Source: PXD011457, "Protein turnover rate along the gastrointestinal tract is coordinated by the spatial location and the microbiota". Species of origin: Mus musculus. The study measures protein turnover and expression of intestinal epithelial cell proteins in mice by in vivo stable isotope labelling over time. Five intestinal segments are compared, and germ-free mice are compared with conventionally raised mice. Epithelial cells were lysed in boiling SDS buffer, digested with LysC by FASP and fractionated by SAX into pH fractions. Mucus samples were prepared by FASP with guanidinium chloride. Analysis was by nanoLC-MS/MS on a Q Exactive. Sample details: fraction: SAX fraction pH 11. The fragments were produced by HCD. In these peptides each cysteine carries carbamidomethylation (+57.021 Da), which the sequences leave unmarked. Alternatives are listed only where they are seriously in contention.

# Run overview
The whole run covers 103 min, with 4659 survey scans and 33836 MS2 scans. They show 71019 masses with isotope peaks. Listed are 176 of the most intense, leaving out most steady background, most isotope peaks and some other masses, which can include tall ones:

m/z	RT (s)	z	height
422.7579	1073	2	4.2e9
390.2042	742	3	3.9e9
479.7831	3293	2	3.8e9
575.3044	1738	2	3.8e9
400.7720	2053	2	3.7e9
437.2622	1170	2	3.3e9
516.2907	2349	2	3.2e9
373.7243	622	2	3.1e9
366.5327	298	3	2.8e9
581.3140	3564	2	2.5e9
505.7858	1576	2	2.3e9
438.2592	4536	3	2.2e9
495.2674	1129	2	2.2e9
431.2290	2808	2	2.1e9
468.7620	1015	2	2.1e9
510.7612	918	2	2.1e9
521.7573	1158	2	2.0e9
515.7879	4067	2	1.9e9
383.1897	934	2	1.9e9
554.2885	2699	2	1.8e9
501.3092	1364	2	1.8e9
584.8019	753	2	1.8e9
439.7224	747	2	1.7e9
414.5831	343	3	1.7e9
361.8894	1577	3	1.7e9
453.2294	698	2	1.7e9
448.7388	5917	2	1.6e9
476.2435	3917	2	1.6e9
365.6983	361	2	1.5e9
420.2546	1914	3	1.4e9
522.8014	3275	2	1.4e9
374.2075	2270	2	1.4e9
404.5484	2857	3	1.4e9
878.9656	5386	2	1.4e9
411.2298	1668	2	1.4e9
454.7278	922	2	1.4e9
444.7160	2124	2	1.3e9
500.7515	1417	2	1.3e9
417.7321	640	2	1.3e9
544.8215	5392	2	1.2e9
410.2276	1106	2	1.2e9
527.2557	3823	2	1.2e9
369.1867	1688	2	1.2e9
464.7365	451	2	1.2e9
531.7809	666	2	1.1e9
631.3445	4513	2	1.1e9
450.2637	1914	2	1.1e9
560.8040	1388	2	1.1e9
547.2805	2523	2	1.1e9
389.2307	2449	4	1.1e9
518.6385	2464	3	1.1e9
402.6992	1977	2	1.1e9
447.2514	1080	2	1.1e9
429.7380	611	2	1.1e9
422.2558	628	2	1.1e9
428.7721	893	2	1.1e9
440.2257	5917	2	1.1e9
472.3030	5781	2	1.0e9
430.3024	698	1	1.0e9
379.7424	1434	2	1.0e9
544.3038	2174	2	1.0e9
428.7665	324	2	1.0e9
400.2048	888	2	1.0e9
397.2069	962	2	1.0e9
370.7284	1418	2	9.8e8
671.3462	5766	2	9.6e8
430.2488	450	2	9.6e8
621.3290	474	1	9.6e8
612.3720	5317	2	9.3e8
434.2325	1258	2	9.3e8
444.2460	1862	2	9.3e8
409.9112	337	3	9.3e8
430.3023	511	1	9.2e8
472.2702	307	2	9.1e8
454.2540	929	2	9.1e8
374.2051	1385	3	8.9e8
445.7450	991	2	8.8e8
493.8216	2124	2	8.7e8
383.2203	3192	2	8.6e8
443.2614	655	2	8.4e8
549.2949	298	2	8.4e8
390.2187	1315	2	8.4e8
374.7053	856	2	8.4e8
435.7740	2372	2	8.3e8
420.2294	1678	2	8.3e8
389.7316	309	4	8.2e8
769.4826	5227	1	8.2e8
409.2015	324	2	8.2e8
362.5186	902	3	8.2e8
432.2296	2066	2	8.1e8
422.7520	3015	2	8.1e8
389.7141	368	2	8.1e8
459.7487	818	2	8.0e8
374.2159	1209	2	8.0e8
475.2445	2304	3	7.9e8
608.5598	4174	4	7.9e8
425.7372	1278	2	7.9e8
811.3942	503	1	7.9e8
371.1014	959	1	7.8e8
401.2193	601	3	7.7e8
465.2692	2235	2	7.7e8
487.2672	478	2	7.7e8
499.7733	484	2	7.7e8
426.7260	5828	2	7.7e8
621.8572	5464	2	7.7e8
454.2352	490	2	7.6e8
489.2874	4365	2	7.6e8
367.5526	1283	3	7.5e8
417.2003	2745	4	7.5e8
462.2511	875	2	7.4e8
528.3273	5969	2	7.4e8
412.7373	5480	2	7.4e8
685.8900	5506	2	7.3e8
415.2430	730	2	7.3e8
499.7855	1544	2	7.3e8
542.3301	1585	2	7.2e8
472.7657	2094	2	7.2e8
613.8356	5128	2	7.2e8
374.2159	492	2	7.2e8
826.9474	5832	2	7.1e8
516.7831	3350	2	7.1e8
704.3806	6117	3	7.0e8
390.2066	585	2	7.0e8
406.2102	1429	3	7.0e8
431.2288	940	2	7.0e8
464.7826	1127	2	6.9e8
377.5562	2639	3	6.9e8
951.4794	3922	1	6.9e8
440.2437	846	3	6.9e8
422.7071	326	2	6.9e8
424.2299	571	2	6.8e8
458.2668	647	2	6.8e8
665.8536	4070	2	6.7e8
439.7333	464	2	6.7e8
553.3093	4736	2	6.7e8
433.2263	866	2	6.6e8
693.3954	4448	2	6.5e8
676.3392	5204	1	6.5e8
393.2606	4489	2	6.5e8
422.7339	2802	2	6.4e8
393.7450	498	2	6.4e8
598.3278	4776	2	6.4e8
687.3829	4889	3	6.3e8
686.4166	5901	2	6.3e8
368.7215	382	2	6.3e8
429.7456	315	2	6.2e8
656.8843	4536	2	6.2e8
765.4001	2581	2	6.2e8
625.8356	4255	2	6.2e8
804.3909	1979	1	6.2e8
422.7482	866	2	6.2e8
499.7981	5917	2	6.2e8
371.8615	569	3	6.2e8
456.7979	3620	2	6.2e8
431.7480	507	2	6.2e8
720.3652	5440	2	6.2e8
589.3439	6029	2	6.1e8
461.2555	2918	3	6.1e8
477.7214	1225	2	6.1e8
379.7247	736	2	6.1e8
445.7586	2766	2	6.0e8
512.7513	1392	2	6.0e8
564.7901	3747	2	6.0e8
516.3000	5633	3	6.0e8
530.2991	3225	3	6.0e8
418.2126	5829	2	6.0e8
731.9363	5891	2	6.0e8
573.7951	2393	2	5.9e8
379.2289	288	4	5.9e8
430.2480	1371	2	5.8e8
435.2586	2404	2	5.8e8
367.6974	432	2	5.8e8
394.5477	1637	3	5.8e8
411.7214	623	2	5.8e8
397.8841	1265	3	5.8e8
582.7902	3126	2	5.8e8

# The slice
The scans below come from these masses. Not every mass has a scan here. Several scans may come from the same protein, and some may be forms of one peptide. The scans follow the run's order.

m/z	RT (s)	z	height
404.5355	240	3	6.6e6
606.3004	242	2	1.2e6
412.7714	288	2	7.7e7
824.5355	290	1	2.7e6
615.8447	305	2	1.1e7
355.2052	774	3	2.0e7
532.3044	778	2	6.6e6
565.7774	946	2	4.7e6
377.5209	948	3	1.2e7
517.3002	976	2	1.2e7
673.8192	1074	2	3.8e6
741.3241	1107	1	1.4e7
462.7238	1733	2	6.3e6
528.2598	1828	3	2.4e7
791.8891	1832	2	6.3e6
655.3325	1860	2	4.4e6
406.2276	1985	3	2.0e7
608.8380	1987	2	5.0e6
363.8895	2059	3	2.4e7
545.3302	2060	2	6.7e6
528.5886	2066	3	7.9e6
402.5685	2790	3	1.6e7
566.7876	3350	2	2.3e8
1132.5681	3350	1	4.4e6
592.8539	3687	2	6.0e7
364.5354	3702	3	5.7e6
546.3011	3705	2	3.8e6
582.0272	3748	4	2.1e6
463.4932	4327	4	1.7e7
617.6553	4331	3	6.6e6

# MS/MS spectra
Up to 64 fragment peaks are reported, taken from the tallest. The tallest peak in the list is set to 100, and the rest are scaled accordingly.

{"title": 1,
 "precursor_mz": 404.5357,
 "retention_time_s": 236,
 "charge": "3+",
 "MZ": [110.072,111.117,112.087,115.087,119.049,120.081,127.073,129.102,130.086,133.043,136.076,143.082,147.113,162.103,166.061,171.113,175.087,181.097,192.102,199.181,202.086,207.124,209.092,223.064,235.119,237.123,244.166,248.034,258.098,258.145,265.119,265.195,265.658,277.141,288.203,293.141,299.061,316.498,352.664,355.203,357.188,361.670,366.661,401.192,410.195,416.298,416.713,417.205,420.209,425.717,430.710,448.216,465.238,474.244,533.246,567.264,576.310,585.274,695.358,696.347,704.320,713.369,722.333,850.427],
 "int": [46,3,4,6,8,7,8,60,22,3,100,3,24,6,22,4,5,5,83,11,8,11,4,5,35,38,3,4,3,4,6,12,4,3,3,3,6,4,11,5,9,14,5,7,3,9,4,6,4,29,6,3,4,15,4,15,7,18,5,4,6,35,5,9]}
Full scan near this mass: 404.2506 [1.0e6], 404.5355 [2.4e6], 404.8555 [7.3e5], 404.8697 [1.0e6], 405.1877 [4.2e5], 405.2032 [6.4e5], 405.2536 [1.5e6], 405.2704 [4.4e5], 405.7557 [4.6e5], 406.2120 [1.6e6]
Top hit: YTPHHRTGDK
Estimated confidence: 0.99
Source protein: Glutamine--tRNA ligase (Qars1, Q8BML9)
Matched peaks: 136.076 = imm(Y), 129.102 = y1-H2O, 110.072 = imm(H), 237.123 = a2, 235.119 = int(PH), 713.369 = y6, 425.717 = y7++, 147.113 = y1, 130.086 = y1-NH3, 474.244 = y8++, 207.124 = int(PH-CO), 850.427 = y7, 357.188 = y6++, 576.310 = y5, 265.119 = b2, 417.205 = y7-NH3++, 695.358 = y6-H2O, 316.498 = y8+++, 533.246 = b9++, 416.713 = y7-H2O++, 696.347 = y6-NH3, 465.238 = y8-H2O++, 420.209 = y4, 112.087 = imm(R-NH3)

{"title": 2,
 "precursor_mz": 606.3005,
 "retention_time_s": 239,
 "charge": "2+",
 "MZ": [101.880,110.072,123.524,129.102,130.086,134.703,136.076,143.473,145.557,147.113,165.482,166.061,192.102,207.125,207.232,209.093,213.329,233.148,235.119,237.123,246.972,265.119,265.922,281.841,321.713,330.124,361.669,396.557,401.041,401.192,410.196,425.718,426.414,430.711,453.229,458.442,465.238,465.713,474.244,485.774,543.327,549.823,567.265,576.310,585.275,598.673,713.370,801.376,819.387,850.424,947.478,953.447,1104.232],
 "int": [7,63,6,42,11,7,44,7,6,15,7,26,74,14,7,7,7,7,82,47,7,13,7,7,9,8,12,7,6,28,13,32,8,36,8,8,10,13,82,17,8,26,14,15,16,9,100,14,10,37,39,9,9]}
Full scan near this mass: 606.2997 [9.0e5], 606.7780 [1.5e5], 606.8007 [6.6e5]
The same neutral mass as scan 1, at another charge and at about the same time. The peaks in common include that scan's b2, y1, y5, y6, y7, y7++ and y8++.
Top hit: YTPHHRTGDK
Estimated confidence: 0.99
Source protein: Glutamine--tRNA ligase (Qars1, Q8BML9)
Matched peaks: 713.370 = y6, 474.244 = y8++, 235.119 = int(PH), 110.072 = imm(H), 237.123 = a2, 136.076 = imm(Y), 129.102 = y1-H2O, 947.478 = y8, 850.424 = y7, 425.718 = y7++, 147.113 = y1, 576.310 = y5, 207.125 = int(PH-CO), 265.119 = b2, 130.086 = y1-NH3, 465.238 = y8-H2O++

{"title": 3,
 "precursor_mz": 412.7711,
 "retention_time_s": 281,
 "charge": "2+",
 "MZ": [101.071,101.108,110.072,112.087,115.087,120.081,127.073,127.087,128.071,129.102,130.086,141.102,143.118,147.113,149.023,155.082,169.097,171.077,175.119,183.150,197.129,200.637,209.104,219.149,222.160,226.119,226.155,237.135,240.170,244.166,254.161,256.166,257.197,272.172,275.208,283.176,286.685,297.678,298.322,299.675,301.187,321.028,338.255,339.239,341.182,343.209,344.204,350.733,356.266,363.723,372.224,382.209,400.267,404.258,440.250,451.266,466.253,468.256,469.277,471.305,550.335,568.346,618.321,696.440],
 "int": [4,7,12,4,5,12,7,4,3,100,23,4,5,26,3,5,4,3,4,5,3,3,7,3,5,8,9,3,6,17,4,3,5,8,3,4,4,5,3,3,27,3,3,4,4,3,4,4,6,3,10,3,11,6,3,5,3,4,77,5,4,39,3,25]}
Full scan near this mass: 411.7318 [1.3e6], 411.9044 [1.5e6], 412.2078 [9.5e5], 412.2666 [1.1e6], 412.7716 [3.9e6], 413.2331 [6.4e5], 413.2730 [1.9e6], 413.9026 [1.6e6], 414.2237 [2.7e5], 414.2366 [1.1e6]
Top hit: KKVPAGPK
Estimated confidence: 0.99
Source protein: Large ribosomal subunit protein uL30 (Rpl7, P14148)
Matched peaks: 129.102 = y1-H2O, 469.277 = y5, 568.346 = y6, 301.187 = y3, 147.113 = y1, 696.440 = y7, 130.086 = y1-NH3, 244.166 = y2, 372.224 = y4, 226.155 = y2-H2O, 226.119 = int(PAG), 101.108 = a1, 240.170 = b2-NH3, 404.258 = p-NH3++, 356.266 = b3, 257.197 = b2, 155.082 = int(GP), 141.102 = int(PA-CO), 127.087 = int(GP-CO), 339.239 = b3-NH3, 169.097 = int(PA), 283.176 = y3-H2O, 338.255 = b3-H2O, 197.129 = int(VP)

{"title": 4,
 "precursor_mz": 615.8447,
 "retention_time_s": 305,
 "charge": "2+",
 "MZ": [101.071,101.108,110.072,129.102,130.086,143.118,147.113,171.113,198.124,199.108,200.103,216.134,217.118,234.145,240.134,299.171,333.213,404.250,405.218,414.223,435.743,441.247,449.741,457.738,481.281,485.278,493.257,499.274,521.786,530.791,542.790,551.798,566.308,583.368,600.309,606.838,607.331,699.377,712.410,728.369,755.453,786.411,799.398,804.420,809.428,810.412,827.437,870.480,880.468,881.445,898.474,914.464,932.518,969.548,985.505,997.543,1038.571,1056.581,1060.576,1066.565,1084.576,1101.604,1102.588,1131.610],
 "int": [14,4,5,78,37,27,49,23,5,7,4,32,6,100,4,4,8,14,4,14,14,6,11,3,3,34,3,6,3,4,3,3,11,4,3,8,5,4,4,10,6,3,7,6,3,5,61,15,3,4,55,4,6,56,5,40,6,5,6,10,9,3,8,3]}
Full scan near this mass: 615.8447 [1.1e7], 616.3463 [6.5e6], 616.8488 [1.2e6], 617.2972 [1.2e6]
Top hit: VAQKREDAVSK
Estimated confidence: 0.99
Source protein: Translocon-associated protein subunit gamma (Ssr3, Q9DCF9)
Matched peaks: 234.145 = y2, 129.102 = y1-H2O, 827.437 = b7, 969.548 = a9, 898.474 = b8, 147.113 = y1, 997.543 = b9, 130.086 = y1-NH3, 216.134 = y2-H2O, 143.118 = a2, 171.113 = b2, 870.480 = a8, 414.223 = b7++, 404.250 = y4, 101.071 = imm(Q), 566.308 = y10++, 449.741 = b8++, 1066.565 = b10-H2O, 1084.576 = b10, 606.838 = p-H2O++, 333.213 = y3, 932.518 = y8, 1060.576 = y9, 804.420 = y7, 217.118 = y2-NH3, 499.274 = b9++, 810.412 = b7-NH3, 1056.581 = a10, 607.331 = p-NH3++, 101.108 = imm(K), 530.791 = y9++, 583.368 = b5, 712.410 = b6, 200.103 = int(AQ), 881.445 = b8-NH3, 299.171 = b3, 405.218 = b7-H2O++, 521.786 = y9-H2O++, 542.790 = b10++, 880.468 = b8-H2O, 1131.610 = y10, 786.411 = y7-H2O, 809.428 = b7-H2O

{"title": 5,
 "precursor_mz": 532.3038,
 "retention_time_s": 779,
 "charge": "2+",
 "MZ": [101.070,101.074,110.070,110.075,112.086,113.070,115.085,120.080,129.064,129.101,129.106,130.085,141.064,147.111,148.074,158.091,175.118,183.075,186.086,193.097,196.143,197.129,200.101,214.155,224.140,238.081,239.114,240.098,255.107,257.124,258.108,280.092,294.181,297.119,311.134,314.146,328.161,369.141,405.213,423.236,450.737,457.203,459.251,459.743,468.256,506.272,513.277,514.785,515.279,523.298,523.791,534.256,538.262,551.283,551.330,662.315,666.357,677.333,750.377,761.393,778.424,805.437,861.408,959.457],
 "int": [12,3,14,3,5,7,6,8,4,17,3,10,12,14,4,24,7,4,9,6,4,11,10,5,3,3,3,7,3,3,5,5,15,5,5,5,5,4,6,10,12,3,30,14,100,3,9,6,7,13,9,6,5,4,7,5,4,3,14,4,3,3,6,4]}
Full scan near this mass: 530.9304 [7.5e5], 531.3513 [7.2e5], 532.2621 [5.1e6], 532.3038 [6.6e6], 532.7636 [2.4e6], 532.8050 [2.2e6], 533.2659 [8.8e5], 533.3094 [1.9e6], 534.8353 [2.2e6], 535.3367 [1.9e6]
Top hit: QLRDTFRK
Estimated confidence: 0.99
Source protein: 15-hydroxyprostaglandin dehydrogenase [NAD(+)] (Hpgd, Q8VCC1)
Matched peaks: 459.251 = b7++, 129.101 = y1-H2O, 147.111 = y1, 523.298 = p-H2O++, 450.737 = b7-NH3++, 101.070 = a1, 130.085 = y1-NH3, 513.277 = b4, 523.791 = p-NH3++, 120.080 = imm(F), 551.330 = y4, 214.155 = a2, 112.086 = imm(R-NH3), 666.357 = y5, 761.393 = b6, 224.140 = b2-H2O, 805.437 = y6-NH3

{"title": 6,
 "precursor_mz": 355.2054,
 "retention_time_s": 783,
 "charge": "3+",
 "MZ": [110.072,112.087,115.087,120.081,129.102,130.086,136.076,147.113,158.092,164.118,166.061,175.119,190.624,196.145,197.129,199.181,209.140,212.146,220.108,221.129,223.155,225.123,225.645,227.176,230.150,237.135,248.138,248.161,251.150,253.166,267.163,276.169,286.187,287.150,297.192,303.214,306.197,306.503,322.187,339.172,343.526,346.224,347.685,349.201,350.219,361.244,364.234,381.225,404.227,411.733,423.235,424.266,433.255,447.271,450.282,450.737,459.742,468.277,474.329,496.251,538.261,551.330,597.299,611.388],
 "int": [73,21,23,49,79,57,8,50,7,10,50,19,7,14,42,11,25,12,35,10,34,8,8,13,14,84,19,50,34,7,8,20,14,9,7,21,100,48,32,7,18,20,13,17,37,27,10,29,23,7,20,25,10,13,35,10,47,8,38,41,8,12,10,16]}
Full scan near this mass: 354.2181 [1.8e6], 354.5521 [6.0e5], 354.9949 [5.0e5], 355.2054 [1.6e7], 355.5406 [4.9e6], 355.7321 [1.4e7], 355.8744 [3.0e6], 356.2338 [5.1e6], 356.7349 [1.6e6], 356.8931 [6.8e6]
Top hit: QLRDTFRK
Estimated confidence: 0.99
Source protein: 15-hydroxyprostaglandin dehydrogenase [NAD(+)] (Hpgd, Q8VCC1)
Matched peaks: 129.102 = y1-H2O, 130.086 = y1-NH3, 147.113 = y1, 120.081 = imm(F), 496.251 = b4-NH3, 450.282 = y3, 381.225 = b3-NH3, 112.087 = imm(R-NH3), 303.214 = y2, 276.169 = y4++, 248.138 = b4-H2O++, 349.201 = p-H2O+++, 286.187 = y2-NH3, 551.330 = y4, 433.255 = y3-NH3, 597.299 = b5-NH3, 450.737 = b7-NH3++, 267.163 = y4-H2O++, 468.277 = y7++, 225.123 = b2-NH3, 225.645 = y3++, 190.624 = b3-H2O++, 411.733 = y6++

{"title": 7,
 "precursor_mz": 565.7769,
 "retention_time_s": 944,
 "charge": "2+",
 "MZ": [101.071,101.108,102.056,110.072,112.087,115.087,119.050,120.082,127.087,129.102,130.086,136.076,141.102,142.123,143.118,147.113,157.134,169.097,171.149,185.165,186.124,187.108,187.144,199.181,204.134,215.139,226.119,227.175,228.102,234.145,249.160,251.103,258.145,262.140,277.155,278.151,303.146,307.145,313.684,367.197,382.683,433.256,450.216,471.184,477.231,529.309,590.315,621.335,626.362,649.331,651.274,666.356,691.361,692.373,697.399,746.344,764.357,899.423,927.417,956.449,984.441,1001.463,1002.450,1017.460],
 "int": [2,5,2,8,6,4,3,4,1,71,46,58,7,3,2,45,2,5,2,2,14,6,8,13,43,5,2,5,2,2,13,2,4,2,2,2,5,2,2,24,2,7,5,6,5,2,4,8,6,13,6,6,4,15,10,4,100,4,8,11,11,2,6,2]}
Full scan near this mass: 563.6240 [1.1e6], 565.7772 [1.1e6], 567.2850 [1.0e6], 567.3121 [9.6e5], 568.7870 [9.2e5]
Top hit: LYRSEDYGK
Estimated confidence: 0.99
Source protein: Sortilin (Sort1, Q6PHU5)
Matched peaks: 764.357 = b6, 129.102 = y1-H2O, 136.076 = imm(Y), 130.086 = y1-NH3, 147.113 = y1, 204.134 = y2, 367.197 = y3, 186.124 = y2-H2O, 249.160 = a2, 649.331 = b5, 984.441 = b8, 956.449 = a8, 927.417 = b7, 621.335 = a5, 433.256 = b3, 187.108 = y2-NH3, 112.087 = imm(R-NH3), 101.108 = imm(K), 899.423 = a7, 746.344 = b6-H2O, 277.155 = b2, 382.683 = b6++, 102.056 = imm(E), 1017.460 = y8

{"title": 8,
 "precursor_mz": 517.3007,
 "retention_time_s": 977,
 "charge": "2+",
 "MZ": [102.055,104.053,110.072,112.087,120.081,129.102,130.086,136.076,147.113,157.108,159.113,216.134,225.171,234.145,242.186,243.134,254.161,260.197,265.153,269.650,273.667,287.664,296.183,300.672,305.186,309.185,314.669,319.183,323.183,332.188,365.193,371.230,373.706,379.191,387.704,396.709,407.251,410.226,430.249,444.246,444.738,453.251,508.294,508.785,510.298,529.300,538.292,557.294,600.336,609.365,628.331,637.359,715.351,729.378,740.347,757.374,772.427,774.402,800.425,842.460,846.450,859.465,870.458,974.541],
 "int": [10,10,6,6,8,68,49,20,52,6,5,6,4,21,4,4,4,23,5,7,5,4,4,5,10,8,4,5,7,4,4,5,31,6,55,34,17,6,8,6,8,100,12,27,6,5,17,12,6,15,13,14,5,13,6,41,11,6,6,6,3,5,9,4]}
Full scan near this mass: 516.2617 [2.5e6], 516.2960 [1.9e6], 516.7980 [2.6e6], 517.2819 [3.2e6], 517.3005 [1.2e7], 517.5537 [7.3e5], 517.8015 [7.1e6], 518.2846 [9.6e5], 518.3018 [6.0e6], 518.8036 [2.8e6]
Top hit: RRNFAELK
Estimated confidence: 0.98
Source protein: Large ribosomal subunit protein uL30 (Rpl7, P14148)
Matched peaks: 129.102 = y1-H2O, 387.704 = b6++, 147.113 = y1, 130.086 = y1-NH3, 757.374 = b6-NH3, 508.785 = p-NH3++, 260.197 = y2, 628.331 = b5-NH3, 557.294 = b4-NH3, 508.294 = p-H2O++, 102.055 = imm(E), 870.458 = b7-NH3, 120.081 = imm(F), 323.183 = b5++, 379.191 = b6-NH3++, 410.226 = b3-NH3, 444.246 = b7++, 774.402 = b6, 112.087 = imm(R-NH3), 371.230 = y3-H2O, 242.186 = y2-H2O, 243.134 = int(EL), 314.669 = b5-NH3++, 296.183 = b2-NH3, 287.664 = b4++

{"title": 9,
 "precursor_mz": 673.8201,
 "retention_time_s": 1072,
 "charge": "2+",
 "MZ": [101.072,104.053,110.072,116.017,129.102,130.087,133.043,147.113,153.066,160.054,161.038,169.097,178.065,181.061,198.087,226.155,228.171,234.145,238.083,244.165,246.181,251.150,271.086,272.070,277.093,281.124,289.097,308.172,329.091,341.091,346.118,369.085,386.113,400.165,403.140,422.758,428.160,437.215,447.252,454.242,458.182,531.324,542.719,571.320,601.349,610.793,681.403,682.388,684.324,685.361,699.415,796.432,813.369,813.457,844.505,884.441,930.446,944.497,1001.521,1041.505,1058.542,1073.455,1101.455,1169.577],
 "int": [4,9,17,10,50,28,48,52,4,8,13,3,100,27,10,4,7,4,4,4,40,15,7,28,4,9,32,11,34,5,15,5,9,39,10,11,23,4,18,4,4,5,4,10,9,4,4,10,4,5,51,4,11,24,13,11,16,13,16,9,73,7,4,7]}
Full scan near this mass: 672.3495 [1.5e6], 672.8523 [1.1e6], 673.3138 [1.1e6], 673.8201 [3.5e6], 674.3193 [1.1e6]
Top hit: CQGGMNPAREVK
Estimated confidence: 0.99
Source protein: Sortilin (Sort1, Q6PHU5)
Matched peaks: 1058.542 = y10, 147.113 = y1, 699.415 = y6, 129.102 = y1-H2O, 133.043 = a1, 246.181 = y2, 400.165 = int(GMNP), 329.091 = b3-NH3, 289.097 = b2, 272.070 = b2-NH3, 130.087 = y1-NH3, 813.457 = y7, 1001.521 = y9, 346.118 = b3, 944.497 = y8, 403.140 = b4, 682.388 = y6-NH3, 386.113 = b4-NH3, 104.053 = imm(M), 1041.505 = y10-NH3, 1073.455 = a10, 271.086 = b2-H2O, 228.171 = y2-H2O, 1169.577 = y11-NH3, 531.324 = y4, 796.432 = y7-NH3, 542.719 = b10-NH3++, 1101.455 = b10, 454.242 = int(PARE), 101.072 = imm(Q), 681.403 = y6-H2O, 169.097 = int(PA)

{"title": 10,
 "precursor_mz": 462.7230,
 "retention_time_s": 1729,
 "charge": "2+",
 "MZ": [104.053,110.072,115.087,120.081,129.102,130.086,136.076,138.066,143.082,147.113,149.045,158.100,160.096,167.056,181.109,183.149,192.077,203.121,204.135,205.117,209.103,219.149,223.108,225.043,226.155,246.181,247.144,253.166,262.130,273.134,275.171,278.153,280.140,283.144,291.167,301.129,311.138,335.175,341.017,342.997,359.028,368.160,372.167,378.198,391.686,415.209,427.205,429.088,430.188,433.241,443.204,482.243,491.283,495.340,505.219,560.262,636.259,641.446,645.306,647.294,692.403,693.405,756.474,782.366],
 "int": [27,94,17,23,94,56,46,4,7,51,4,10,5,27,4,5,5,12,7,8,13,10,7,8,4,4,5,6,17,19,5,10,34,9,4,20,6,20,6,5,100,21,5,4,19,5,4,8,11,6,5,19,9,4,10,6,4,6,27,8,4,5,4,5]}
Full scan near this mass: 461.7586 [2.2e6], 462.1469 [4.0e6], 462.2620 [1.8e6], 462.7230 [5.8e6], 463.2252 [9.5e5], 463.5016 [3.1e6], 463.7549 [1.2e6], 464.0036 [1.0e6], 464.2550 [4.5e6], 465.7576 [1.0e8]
Top hit: AAHYFGMK
Estimated confidence: 0.99
Source protein: Sphingosine-1-phosphate lyase 1 (Sgpl1, Q8R0X7)
Matched peaks: 110.072 = imm(H), 129.102 = y1-H2O, 130.086 = y1-NH3, 147.113 = y1, 136.076 = imm(Y), 280.140 = b3, 104.053 = imm(M), 645.306 = y5, 120.081 = imm(F), 368.160 = int(YFG), 301.129 = int(HY), 335.175 = y3, 391.686 = y6++, 482.243 = y4, 273.134 = int(HY-CO), 262.130 = b3-H2O, 115.087 = a2, 209.103 = int(AH), 278.153 = y2, 505.219 = int(HYFG), 283.144 = int(YF-CO), 647.294 = b6, 143.082 = b2, 311.138 = int(YF), 443.204 = b4, 782.366 = y6, 415.209 = a4, 372.167 = int(AHY), 427.205 = y7++, 181.109 = int(AH-CO)

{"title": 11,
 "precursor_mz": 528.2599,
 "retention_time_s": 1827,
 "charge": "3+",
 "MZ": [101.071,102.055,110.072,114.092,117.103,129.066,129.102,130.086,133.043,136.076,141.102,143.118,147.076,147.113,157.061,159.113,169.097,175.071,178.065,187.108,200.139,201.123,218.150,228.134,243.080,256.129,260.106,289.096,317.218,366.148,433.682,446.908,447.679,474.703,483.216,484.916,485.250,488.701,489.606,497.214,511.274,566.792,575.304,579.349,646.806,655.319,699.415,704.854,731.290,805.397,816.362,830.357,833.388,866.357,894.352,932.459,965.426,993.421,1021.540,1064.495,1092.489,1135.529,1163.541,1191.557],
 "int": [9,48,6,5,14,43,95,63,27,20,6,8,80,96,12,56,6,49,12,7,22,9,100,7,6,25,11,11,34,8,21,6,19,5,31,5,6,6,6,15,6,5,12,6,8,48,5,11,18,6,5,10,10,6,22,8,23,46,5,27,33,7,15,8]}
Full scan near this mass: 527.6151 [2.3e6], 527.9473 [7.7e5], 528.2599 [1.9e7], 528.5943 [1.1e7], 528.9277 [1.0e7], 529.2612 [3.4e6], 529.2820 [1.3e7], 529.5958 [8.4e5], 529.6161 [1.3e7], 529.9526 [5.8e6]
Top hit: SSVCQNGRDYVVAK
Estimated confidence: 0.99
Source protein: Sortilin (Sort1, Q6PHU5)
Matched peaks: 218.150 = y2, 147.113 = y1, 129.102 = y1-H2O, 147.076 = a2, 130.086 = y1-NH3, 159.113 = y3++, 175.071 = b2, 655.319 = y11++, 317.218 = y3, 133.043 = imm(C(cam)), 256.129 = b3-H2O, 200.139 = y2-H2O, 136.076 = imm(Y), 575.304 = y10++, 157.061 = b2-H2O, 704.854 = y12++, 289.096 = int(CQ), 260.106 = int(VC), 201.123 = y2-NH3, 101.071 = imm(Q), 646.806 = y11-NH3++, 187.108 = int(SV), 579.349 = y5, 511.274 = y9++, 169.097 = int(SV-H2O), 1021.540 = y9, 566.792 = y10-NH3++

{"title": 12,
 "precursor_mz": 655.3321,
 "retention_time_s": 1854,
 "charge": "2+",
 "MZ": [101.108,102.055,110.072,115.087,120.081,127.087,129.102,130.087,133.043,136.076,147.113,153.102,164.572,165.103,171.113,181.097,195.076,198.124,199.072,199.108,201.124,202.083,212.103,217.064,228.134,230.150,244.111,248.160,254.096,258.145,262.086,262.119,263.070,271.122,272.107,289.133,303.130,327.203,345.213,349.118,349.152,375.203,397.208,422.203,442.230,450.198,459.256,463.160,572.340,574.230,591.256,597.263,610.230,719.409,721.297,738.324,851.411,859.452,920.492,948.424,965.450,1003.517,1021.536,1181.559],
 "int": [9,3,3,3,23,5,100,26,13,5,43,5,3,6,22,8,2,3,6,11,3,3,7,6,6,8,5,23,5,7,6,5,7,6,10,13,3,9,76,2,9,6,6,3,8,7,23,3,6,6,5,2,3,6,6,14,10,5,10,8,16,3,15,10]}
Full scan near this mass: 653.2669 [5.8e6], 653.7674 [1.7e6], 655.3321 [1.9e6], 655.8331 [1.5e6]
Top hit: KCTSNFLNPTK
Estimated confidence: 0.99
Source protein: Sortilin (Sort1, Q6PHU5)
Matched peaks: 129.102 = y1-H2O, 345.213 = y3, 147.113 = y1, 130.087 = y1-NH3, 459.256 = y4, 248.160 = y2, 120.081 = imm(F), 171.113 = int(PT-CO), 965.450 = b8, 1021.536 = y9, 738.324 = b6, 289.133 = b2, 133.043 = imm(C(cam)), 199.108 = int(PT), 851.411 = b7, 920.492 = y8, 1181.559 = y10, 272.107 = b2-NH3, 101.108 = a1, 349.152 = int(SNF), 327.203 = y3-H2O, 230.150 = y2-H2O, 181.097 = int(PT-H2O), 948.424 = b8-NH3, 442.230 = y4-NH3, 450.198 = int(TSNF), 212.103 = int(NP), 375.203 = int(NFL), 721.297 = b6-NH3, 271.122 = b2-H2O, 719.409 = y6, 572.340 = y5, 228.134 = int(LN), 262.086 = int(CT), 574.230 = b5-NH3, 591.256 = b5, 262.119 = int(NF), 202.083 = int(SN), 303.130 = int(TSN), 463.160 = int(CTSN), 1003.517 = y9-H2O, 349.118 = int(CTS)

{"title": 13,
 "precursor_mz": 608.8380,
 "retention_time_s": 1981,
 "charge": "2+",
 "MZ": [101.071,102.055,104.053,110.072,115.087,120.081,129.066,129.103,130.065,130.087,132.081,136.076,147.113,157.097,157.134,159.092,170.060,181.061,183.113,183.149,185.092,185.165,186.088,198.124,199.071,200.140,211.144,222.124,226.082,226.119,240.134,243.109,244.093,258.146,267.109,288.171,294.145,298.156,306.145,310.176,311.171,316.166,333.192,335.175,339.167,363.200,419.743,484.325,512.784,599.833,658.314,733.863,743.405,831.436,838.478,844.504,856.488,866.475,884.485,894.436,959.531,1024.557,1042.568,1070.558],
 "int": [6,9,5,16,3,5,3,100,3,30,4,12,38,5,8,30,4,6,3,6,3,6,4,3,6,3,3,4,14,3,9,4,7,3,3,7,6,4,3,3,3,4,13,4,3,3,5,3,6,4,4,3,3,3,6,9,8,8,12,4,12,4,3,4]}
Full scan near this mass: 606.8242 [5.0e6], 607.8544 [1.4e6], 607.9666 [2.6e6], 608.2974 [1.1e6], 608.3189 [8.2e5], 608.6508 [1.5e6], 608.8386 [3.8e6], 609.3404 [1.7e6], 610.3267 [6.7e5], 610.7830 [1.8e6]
Top hit: EKDERILWK
Estimated confidence: 0.99
Source protein: Translocon-associated protein subunit gamma (Ssr3, Q9DCF9)
Matched peaks: 129.103 = y1-H2O, 147.113 = y1, 159.092 = imm(W), 130.087 = y1-NH3, 333.192 = y2, 884.485 = b7, 959.531 = y7, 102.055 = a1, 844.504 = y6, 240.134 = b2-H2O, 856.488 = a7, 866.475 = b7-H2O, 316.166 = y2-NH3, 658.314 = b5, 1070.558 = b8, 599.833 = p-H2O++, 1042.568 = a8, 258.146 = b2

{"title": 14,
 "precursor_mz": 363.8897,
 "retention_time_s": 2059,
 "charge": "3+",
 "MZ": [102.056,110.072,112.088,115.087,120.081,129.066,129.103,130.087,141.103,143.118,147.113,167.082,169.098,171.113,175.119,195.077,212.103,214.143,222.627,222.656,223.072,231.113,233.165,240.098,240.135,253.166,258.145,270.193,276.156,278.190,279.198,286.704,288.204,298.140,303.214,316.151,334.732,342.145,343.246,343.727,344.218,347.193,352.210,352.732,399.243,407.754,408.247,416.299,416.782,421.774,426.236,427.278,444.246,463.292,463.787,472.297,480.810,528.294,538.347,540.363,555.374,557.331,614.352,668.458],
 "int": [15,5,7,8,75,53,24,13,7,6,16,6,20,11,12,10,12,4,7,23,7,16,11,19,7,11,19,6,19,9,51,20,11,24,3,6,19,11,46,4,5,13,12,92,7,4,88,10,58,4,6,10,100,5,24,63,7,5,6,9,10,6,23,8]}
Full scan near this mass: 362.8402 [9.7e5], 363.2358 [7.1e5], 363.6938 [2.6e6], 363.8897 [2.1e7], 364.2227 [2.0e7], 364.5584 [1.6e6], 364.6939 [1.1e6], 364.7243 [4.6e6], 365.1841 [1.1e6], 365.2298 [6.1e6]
Top hit: EQFLRLRK
Estimated confidence: 0.99
Source protein: Sortilin (Sort1, Q6PHU5)
Matched peaks: 120.081 = imm(F), 472.297 = y7-NH3++, 416.782 = y6++, 343.246 = y5++, 129.103 = y1-H2O, 286.704 = y4++, 240.098 = b2-H2O, 334.732 = y5-NH3++, 147.113 = y1, 102.056 = a1, 130.087 = y1-NH3, 416.299 = y3, 555.374 = y4-NH3, 278.190 = y4-NH3++, 668.458 = y5-NH3, 480.810 = y7++, 112.088 = imm(R-NH3), 303.214 = y2
Likely co-fragmented peptide: LGIPAEK, 2+, precursor 364.22. Ions: 171.113 = b2, 276.156 = y2, 347.193 = y3, 444.246 = y4, 557.331 = y5, 614.352 = y6

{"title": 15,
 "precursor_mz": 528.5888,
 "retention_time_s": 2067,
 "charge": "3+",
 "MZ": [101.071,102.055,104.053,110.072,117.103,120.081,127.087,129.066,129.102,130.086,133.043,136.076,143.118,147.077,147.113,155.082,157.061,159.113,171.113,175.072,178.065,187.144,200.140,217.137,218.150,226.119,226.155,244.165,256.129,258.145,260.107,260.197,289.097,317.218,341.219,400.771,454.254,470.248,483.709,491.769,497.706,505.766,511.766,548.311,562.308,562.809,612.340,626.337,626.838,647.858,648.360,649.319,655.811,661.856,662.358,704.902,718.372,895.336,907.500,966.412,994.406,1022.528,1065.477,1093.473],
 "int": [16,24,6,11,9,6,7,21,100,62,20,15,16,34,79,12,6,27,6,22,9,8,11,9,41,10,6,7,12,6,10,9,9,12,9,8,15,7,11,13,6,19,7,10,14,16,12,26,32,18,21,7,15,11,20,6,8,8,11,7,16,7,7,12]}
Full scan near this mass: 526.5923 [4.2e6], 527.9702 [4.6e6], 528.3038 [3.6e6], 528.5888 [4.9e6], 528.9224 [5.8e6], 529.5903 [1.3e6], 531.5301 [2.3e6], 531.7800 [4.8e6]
Against scan 11, the neutral mass is about 0.99 Da heavier. Recurring here: scan 11's b2, y1, y2, y3 and y3++. Shifted by that mass, divided by the ion's charge: scan 11's y9 to 1022.528, y9++ to 511.766, y11++ to 655.811.
Top hit: SSVCQN[Deamidated]GRDYVVAK
Estimated confidence: 0.99
Source protein: Sortilin (Sort1, Q6PHU5)
Matched peaks: 129.102 = y1-H2O, 147.113 = y1, 130.086 = y1-NH3, 218.150 = y2, 147.077 = a2, 159.113 = y3++, 175.072 = b2, 133.043 = imm(C(cam)), 101.071 = imm(Q), 136.076 = imm(Y), 655.811 = y11++, 454.254 = y8++, 256.129 = b3-H2O, 317.218 = y3, 200.140 = y2-H2O, 907.500 = y8, 511.766 = y9++, 1022.528 = y9, 157.061 = b2-H2O

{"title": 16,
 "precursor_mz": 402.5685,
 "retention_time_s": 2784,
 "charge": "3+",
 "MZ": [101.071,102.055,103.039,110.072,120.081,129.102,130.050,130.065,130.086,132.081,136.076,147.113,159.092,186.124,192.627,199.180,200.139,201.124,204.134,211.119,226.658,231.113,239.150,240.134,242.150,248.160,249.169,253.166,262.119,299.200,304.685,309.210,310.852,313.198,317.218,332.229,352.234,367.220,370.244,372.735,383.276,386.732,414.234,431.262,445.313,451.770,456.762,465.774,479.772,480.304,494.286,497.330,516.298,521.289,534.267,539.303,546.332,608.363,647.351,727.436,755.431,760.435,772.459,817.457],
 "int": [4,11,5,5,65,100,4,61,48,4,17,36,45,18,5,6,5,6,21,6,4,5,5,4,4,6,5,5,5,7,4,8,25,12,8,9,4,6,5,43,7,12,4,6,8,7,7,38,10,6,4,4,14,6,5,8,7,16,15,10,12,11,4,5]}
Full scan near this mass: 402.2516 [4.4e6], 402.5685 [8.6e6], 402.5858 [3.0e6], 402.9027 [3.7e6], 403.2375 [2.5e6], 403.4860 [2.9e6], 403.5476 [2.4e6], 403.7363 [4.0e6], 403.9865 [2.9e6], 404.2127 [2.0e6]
Top hit: ARRLQFWTK
Estimated confidence: 0.99
Source protein: Pyrethroid hydrolase Ces2e (Ces2e, Q8BK48) (or a close relative)
Matched peaks: 129.102 = y1-H2O, 120.081 = imm(F), 130.086 = y1-NH3, 159.092 = imm(W), 147.113 = y1, 608.363 = b5-NH3, 755.431 = b6-NH3, 386.732 = b6++, 313.198 = b5++, 479.772 = b7++, 248.160 = y2, 480.304 = b4-NH3, 367.220 = b3-NH3, 521.289 = b8-H2O++, 211.119 = b2-NH3, 192.627 = b3++, 249.169 = b4++, 497.330 = b4, 101.071 = imm(Q), 772.459 = b6, 304.685 = b5-NH3++
Likely co-fragmented peptide: LLRVYDLGKK, 3+, precursor 402.25. Ions: 332.229 = y3, 383.276 = b3, 445.313 = y4, 760.435 = b6

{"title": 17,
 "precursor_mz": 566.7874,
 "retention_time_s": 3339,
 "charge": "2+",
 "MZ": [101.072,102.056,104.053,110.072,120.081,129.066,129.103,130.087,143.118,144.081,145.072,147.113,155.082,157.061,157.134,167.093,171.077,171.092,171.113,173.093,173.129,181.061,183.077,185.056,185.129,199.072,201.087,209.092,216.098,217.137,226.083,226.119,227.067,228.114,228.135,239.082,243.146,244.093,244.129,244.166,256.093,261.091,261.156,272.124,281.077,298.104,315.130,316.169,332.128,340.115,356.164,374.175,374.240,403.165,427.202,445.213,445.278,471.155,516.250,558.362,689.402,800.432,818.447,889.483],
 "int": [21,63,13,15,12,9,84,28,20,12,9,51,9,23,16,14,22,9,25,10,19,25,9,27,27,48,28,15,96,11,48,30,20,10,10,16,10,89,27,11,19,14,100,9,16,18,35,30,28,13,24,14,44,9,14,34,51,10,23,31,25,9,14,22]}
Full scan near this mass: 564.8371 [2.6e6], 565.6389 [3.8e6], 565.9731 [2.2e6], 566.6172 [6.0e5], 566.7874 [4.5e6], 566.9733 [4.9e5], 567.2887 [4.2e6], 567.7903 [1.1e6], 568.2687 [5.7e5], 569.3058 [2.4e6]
Top hit: NEAEMLAINK
Estimated confidence: 0.99
Source protein: Pyrethroid hydrolase Ces2e (Ces2e, Q8BK48)
Matched peaks: 261.156 = y2, 216.098 = a2, 244.093 = b2, 129.103 = y1-H2O, 102.056 = imm(E), 147.113 = y1, 445.278 = y4, 226.083 = b2-H2O, 374.240 = y3, 315.130 = b3, 445.213 = int(AEML), 558.362 = y5, 316.169 = int(MLA), 332.128 = int(AEM), 201.087 = int(EA), 130.087 = y1-NH3, 244.129 = y2-NH3, 185.129 = int(LA), 689.402 = y6, 356.164 = int(EML-H2O), 889.483 = y8, 227.067 = b2-NH3, 298.104 = b3-NH3, 157.134 = int(LA-CO), 374.175 = int(EML), 818.447 = y7, 261.091 = int(EM), 104.053 = imm(M), 243.146 = y2-H2O, 173.093 = int(EA-CO), 228.135 = int(IN), 183.077 = int(EA-H2O), 800.432 = y7-H2O

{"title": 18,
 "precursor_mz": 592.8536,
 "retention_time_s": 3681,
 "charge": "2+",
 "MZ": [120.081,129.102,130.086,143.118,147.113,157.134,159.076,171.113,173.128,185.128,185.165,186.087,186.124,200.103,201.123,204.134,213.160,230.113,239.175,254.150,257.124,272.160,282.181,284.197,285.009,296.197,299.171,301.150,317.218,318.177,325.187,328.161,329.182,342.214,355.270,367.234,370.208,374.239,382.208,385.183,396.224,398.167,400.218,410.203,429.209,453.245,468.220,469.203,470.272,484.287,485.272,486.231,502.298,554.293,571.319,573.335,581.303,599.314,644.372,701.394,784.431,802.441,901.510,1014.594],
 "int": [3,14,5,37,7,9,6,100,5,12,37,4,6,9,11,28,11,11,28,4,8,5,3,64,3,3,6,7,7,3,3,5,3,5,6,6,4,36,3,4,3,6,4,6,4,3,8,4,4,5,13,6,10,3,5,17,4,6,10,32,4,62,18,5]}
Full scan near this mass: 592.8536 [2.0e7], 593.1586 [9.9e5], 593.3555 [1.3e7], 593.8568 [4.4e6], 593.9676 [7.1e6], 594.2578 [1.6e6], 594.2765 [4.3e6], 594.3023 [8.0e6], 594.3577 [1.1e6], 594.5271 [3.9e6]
Top hit: VALVTGAAQGIGK
Estimated confidence: 0.99
Source protein: 15-hydroxyprostaglandin dehydrogenase [NAD(+)] (Hpgd, Q8VCC1)
Matched peaks: 171.113 = b2, 284.197 = b3, 802.441 = y9, 143.118 = a2, 185.165 = int(LV-CO), 374.239 = y4, 701.394 = y8, 204.134 = y2, 901.510 = y10, 573.335 = y6, 129.102 = y1-H2O, 485.272 = y5-NH3, 185.128 = int(AL), 213.160 = int(LV), 201.123 = int(VT), 230.113 = int(TGA), 502.298 = y5, 644.372 = y7, 200.103 = int(AQ), 157.134 = int(AL-CO), 257.124 = int(AQG), 317.218 = y3, 147.113 = y1, 301.150 = int(TGAA), 186.124 = y2-H2O, 299.171 = int(QGI), 159.076 = int(TG), 328.161 = int(GAAQ), 130.086 = y1-NH3, 173.128 = int(VT-CO), 1014.594 = y11, 784.431 = y9-H2O, 370.208 = int(AQGI), 186.087 = int(QG), 329.182 = int(VTGA)

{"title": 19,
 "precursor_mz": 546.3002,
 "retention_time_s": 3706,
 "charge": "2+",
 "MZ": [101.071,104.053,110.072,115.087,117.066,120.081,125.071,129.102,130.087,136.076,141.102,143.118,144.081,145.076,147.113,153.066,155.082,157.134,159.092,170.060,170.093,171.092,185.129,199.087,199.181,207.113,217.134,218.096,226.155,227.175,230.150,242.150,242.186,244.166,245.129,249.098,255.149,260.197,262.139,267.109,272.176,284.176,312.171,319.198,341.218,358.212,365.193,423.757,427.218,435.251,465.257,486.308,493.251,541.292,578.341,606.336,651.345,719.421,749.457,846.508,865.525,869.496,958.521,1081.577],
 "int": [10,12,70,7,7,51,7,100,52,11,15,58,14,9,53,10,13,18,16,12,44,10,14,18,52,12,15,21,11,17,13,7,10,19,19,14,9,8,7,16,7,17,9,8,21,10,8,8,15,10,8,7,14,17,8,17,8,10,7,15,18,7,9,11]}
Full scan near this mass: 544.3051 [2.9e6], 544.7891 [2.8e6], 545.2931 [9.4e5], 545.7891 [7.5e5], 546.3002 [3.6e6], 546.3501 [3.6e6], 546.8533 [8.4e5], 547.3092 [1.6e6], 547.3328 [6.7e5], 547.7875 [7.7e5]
Top hit: NMPFLKVDK
Estimated confidence: 0.95
Source protein: Sphingosine-1-phosphate lyase 1 (Sgpl1, Q8R0X7)
Matched peaks: 129.102 = y1-H2O, 147.113 = y1, 130.087 = y1-NH3, 120.081 = imm(F), 218.096 = a2, 846.508 = y7, 104.053 = imm(M), 423.757 = y7++, 749.457 = y6, 262.139 = y2

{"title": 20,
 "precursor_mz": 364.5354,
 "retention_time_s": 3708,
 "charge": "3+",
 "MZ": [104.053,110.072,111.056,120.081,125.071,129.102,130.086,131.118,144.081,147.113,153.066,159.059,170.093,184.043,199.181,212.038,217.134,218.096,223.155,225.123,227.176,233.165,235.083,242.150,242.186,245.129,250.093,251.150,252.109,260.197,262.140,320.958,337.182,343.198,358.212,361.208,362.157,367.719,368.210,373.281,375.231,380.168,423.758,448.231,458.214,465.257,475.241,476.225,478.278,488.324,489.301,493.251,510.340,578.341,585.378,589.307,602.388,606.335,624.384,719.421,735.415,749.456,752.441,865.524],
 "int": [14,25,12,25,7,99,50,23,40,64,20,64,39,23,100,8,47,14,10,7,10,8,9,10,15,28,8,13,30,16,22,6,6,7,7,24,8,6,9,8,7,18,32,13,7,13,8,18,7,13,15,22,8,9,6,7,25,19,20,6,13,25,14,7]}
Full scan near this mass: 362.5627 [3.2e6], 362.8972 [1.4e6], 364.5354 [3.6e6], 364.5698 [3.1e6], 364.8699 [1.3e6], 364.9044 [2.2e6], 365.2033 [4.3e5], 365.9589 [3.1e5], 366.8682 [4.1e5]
Same neutral mass as scan 19, in a different charge state and at about the same time. The peaks in common include that scan's y1, y2, y6 and y7++.
Top hit: NMPFLKVDK
Estimated confidence: 0.99
Source protein: Sphingosine-1-phosphate lyase 1 (Sgpl1, Q8R0X7)
Matched peaks: 129.102 = y1-H2O, 147.113 = y1, 130.086 = y1-NH3, 423.758 = y7++, 602.388 = y5, 749.456 = y6, 120.081 = imm(F), 361.208 = y3, 262.140 = y2, 489.301 = y4, 104.053 = imm(M), 218.096 = a2, 488.324 = int(FLKV), 343.198 = y3-H2O, 375.231 = y6++, 358.212 = int(PFL), 585.378 = int(PFLKV)
Likely co-fragmented peptide: LILQNHILK, 3+, precursor 364.57. Ions: 227.176 = b2, 260.197 = y2, 373.281 = y3, 510.340 = y4, 624.384 = y5, 719.421 = b6, 752.441 = y6, 865.524 = y7

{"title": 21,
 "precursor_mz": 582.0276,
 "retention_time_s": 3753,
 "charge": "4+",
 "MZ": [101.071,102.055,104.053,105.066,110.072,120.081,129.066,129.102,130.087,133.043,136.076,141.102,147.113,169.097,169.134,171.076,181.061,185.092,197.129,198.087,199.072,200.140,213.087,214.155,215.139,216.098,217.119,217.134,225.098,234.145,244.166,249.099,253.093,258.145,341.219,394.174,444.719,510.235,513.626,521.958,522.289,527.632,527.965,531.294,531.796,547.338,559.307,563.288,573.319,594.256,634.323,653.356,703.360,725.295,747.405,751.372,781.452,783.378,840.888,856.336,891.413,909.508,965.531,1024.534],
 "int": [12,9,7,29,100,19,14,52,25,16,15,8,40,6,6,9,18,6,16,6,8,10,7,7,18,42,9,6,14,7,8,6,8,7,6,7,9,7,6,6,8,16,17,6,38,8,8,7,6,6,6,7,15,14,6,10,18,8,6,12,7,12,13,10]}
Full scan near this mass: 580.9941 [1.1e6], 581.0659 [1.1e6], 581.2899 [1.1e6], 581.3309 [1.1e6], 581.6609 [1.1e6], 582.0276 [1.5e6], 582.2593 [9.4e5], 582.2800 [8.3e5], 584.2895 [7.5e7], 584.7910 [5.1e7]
Top hit: SQTNLTDCPFHDQPHLMRK
Estimated confidence: 0.99
Source protein: Cystatin-C (Cst3, P21460)
Matched peaks: 110.072 = imm(H), 129.102 = y1-H2O, 216.098 = b2, 147.113 = y1, 130.087 = y1-NH3, 120.081 = imm(F), 781.452 = y6, 133.043 = imm(C(cam)), 703.360 = y11++, 101.071 = imm(Q), 909.508 = y7, 1024.534 = y8, 547.338 = y4, 199.072 = b2-NH3, 783.378 = y12++, 891.413 = y14++, 104.053 = imm(M), 840.888 = y13++, 198.087 = b2-H2O
Likely co-fragmented peptide: HSVGELQHMMAECSK, 3+, precursor 581.93. Ions: 225.098 = b2, 234.145 = y2, 394.174 = y3, 594.256 = y5, 725.295 = y6, 751.372 = b7, 856.336 = y7

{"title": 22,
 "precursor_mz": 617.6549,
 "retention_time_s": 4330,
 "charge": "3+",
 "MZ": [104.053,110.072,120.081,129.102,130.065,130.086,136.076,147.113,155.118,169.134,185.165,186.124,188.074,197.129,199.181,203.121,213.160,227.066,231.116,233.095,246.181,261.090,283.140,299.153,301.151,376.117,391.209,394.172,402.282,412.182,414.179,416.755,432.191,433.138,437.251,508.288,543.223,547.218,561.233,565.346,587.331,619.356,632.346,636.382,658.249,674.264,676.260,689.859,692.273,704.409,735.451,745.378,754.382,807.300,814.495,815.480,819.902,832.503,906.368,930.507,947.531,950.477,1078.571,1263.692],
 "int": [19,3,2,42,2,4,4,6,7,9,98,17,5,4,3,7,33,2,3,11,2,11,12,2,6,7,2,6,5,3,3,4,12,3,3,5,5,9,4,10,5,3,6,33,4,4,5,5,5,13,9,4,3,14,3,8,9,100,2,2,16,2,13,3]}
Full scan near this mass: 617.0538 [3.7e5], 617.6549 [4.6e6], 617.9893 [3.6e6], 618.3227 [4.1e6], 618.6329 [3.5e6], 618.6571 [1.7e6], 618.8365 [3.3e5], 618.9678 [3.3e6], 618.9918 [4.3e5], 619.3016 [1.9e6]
Top hit: LVMEDGKMDPVAYRVK
Estimated confidence: 0.99
Source protein: Glutamine--tRNA ligase (Qars1, Q8BML9)
Matched peaks: 832.503 = y7, 185.165 = a2, 129.102 = y1-H2O, 636.382 = y5, 213.160 = b2, 104.053 = imm(M), 186.124 = int(GK), 947.531 = y8, 1078.571 = y9, 432.191 = int(DGKM), 233.095 = int(ME-CO), 261.090 = int(ME), 565.346 = y4, 735.451 = y6, 819.902 = y14++, 169.134 = int(PV-CO), 815.480 = y7-NH3, 203.121 = int(VM-CO), 376.117 = int(MED), 301.151 = int(DGK), 632.346 = y11++, 147.113 = y1, 587.331 = int(PVAYR), 402.282 = y3, 689.859 = y12++, 416.755 = y7++, 136.076 = imm(Y), 130.086 = y1-NH3, 197.129 = int(PV), 745.378 = y13-H2O++, 754.382 = y13++, 231.116 = int(VM), 433.138 = int(MEDG), 1263.692 = y11, 619.356 = y5-NH3, 246.181 = y2, 930.507 = y8-NH3, 391.209 = int(AYR)

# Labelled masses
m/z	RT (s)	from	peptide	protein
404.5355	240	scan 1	YTPHHRTGDK	Qars1
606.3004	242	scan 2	YTPHHRTGDK	Qars1
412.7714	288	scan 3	KKVPAGPK	Rpl7
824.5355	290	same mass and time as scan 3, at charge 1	KKVPAGPK	Rpl7
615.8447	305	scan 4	VAQKREDAVSK	Ssr3
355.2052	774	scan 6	QLRDTFRK	Hpgd
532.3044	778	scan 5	QLRDTFRK	Hpgd
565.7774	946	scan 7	LYRSEDYGK	Sort1
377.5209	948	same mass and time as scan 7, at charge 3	LYRSEDYGK	Sort1
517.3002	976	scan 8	RRNFAELK	Rpl7
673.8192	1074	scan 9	CQGGMNPAREVK	Sort1
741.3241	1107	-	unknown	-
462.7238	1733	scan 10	AAHYFGMK	Sgpl1
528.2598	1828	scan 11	SSVCQNGRDYVVAK	Sort1
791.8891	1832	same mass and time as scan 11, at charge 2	SSVCQNGRDYVVAK	Sort1
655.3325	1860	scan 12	KCTSNFLNPTK	Sort1
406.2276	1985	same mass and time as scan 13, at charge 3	EKDERILWK	Ssr3
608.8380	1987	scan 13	EKDERILWK	Ssr3
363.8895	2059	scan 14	EQFLRLRK	Sort1
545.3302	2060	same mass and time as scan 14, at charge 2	EQFLRLRK	Sort1
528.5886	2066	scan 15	SSVCQN[Deamidated]GRDYVVAK	Sort1
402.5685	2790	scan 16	ARRLQFWTK	Ces2e (or a close relative)
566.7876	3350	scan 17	NEAEMLAINK	Ces2e
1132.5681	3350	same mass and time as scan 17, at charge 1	NEAEMLAINK	Ces2e
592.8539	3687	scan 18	VALVTGAAQGIGK	Hpgd
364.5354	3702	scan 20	NMPFLKVDK	Sgpl1
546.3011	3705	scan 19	NMPFLKVDK	Sgpl1
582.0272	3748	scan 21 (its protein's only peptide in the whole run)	SQTNLTDCPFHDQPHLMRK	Cst3 (rests on one peptide)
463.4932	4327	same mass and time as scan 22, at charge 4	LVMEDGKMDPVAYRVK	Qars1
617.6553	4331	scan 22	LVMEDGKMDPVAYRVK	Qars1

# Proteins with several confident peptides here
- Scans 1, 2 and 22: 2 peptides of Glutamine--tRNA ligase (Qars1, Q8BML9). These scans cover residues 406-431 of its 775 residues.
- Scans 3 and 8: 2 peptides of Large ribosomal subunit protein uL30 (Rpl7, P14148). These scans cover residues 20-27 and 44-51 of its 270 residues.
- Scans 4 and 13: 2 peptides of Translocon-associated protein subunit gamma (Ssr3, Q9DCF9). These scans cover residues 88-98 and 116-124 of its 185 residues.
- Scans 5, 6 and 18: 2 peptides of 15-hydroxyprostaglandin dehydrogenase [NAD(+)] (Hpgd, Q8VCC1). These scans cover residues 7-19 and 70-77 of its 269 residues.
- Scans 7, 9, 11, 12, 14 and 15: 5 peptides of Sortilin (Sort1, Q6PHU5). These scans cover residues 142-150, 638-659, 721-732 and 737-747 of its 825 residues.
- Scans 10, 19 and 20: 2 peptides of Sphingosine-1-phosphate lyase 1 (Sgpl1, Q8R0X7). These scans cover residues 102-110 and 248-255 of its 568 residues.
- Scans 16 and 17: 2 peptides of Pyrethroid hydrolase Ces2e (Ces2e, Q8BK48). These scans cover residues 296-305 and 532-540 of its 559 residues. 1 of the peptides could also come from a close relative.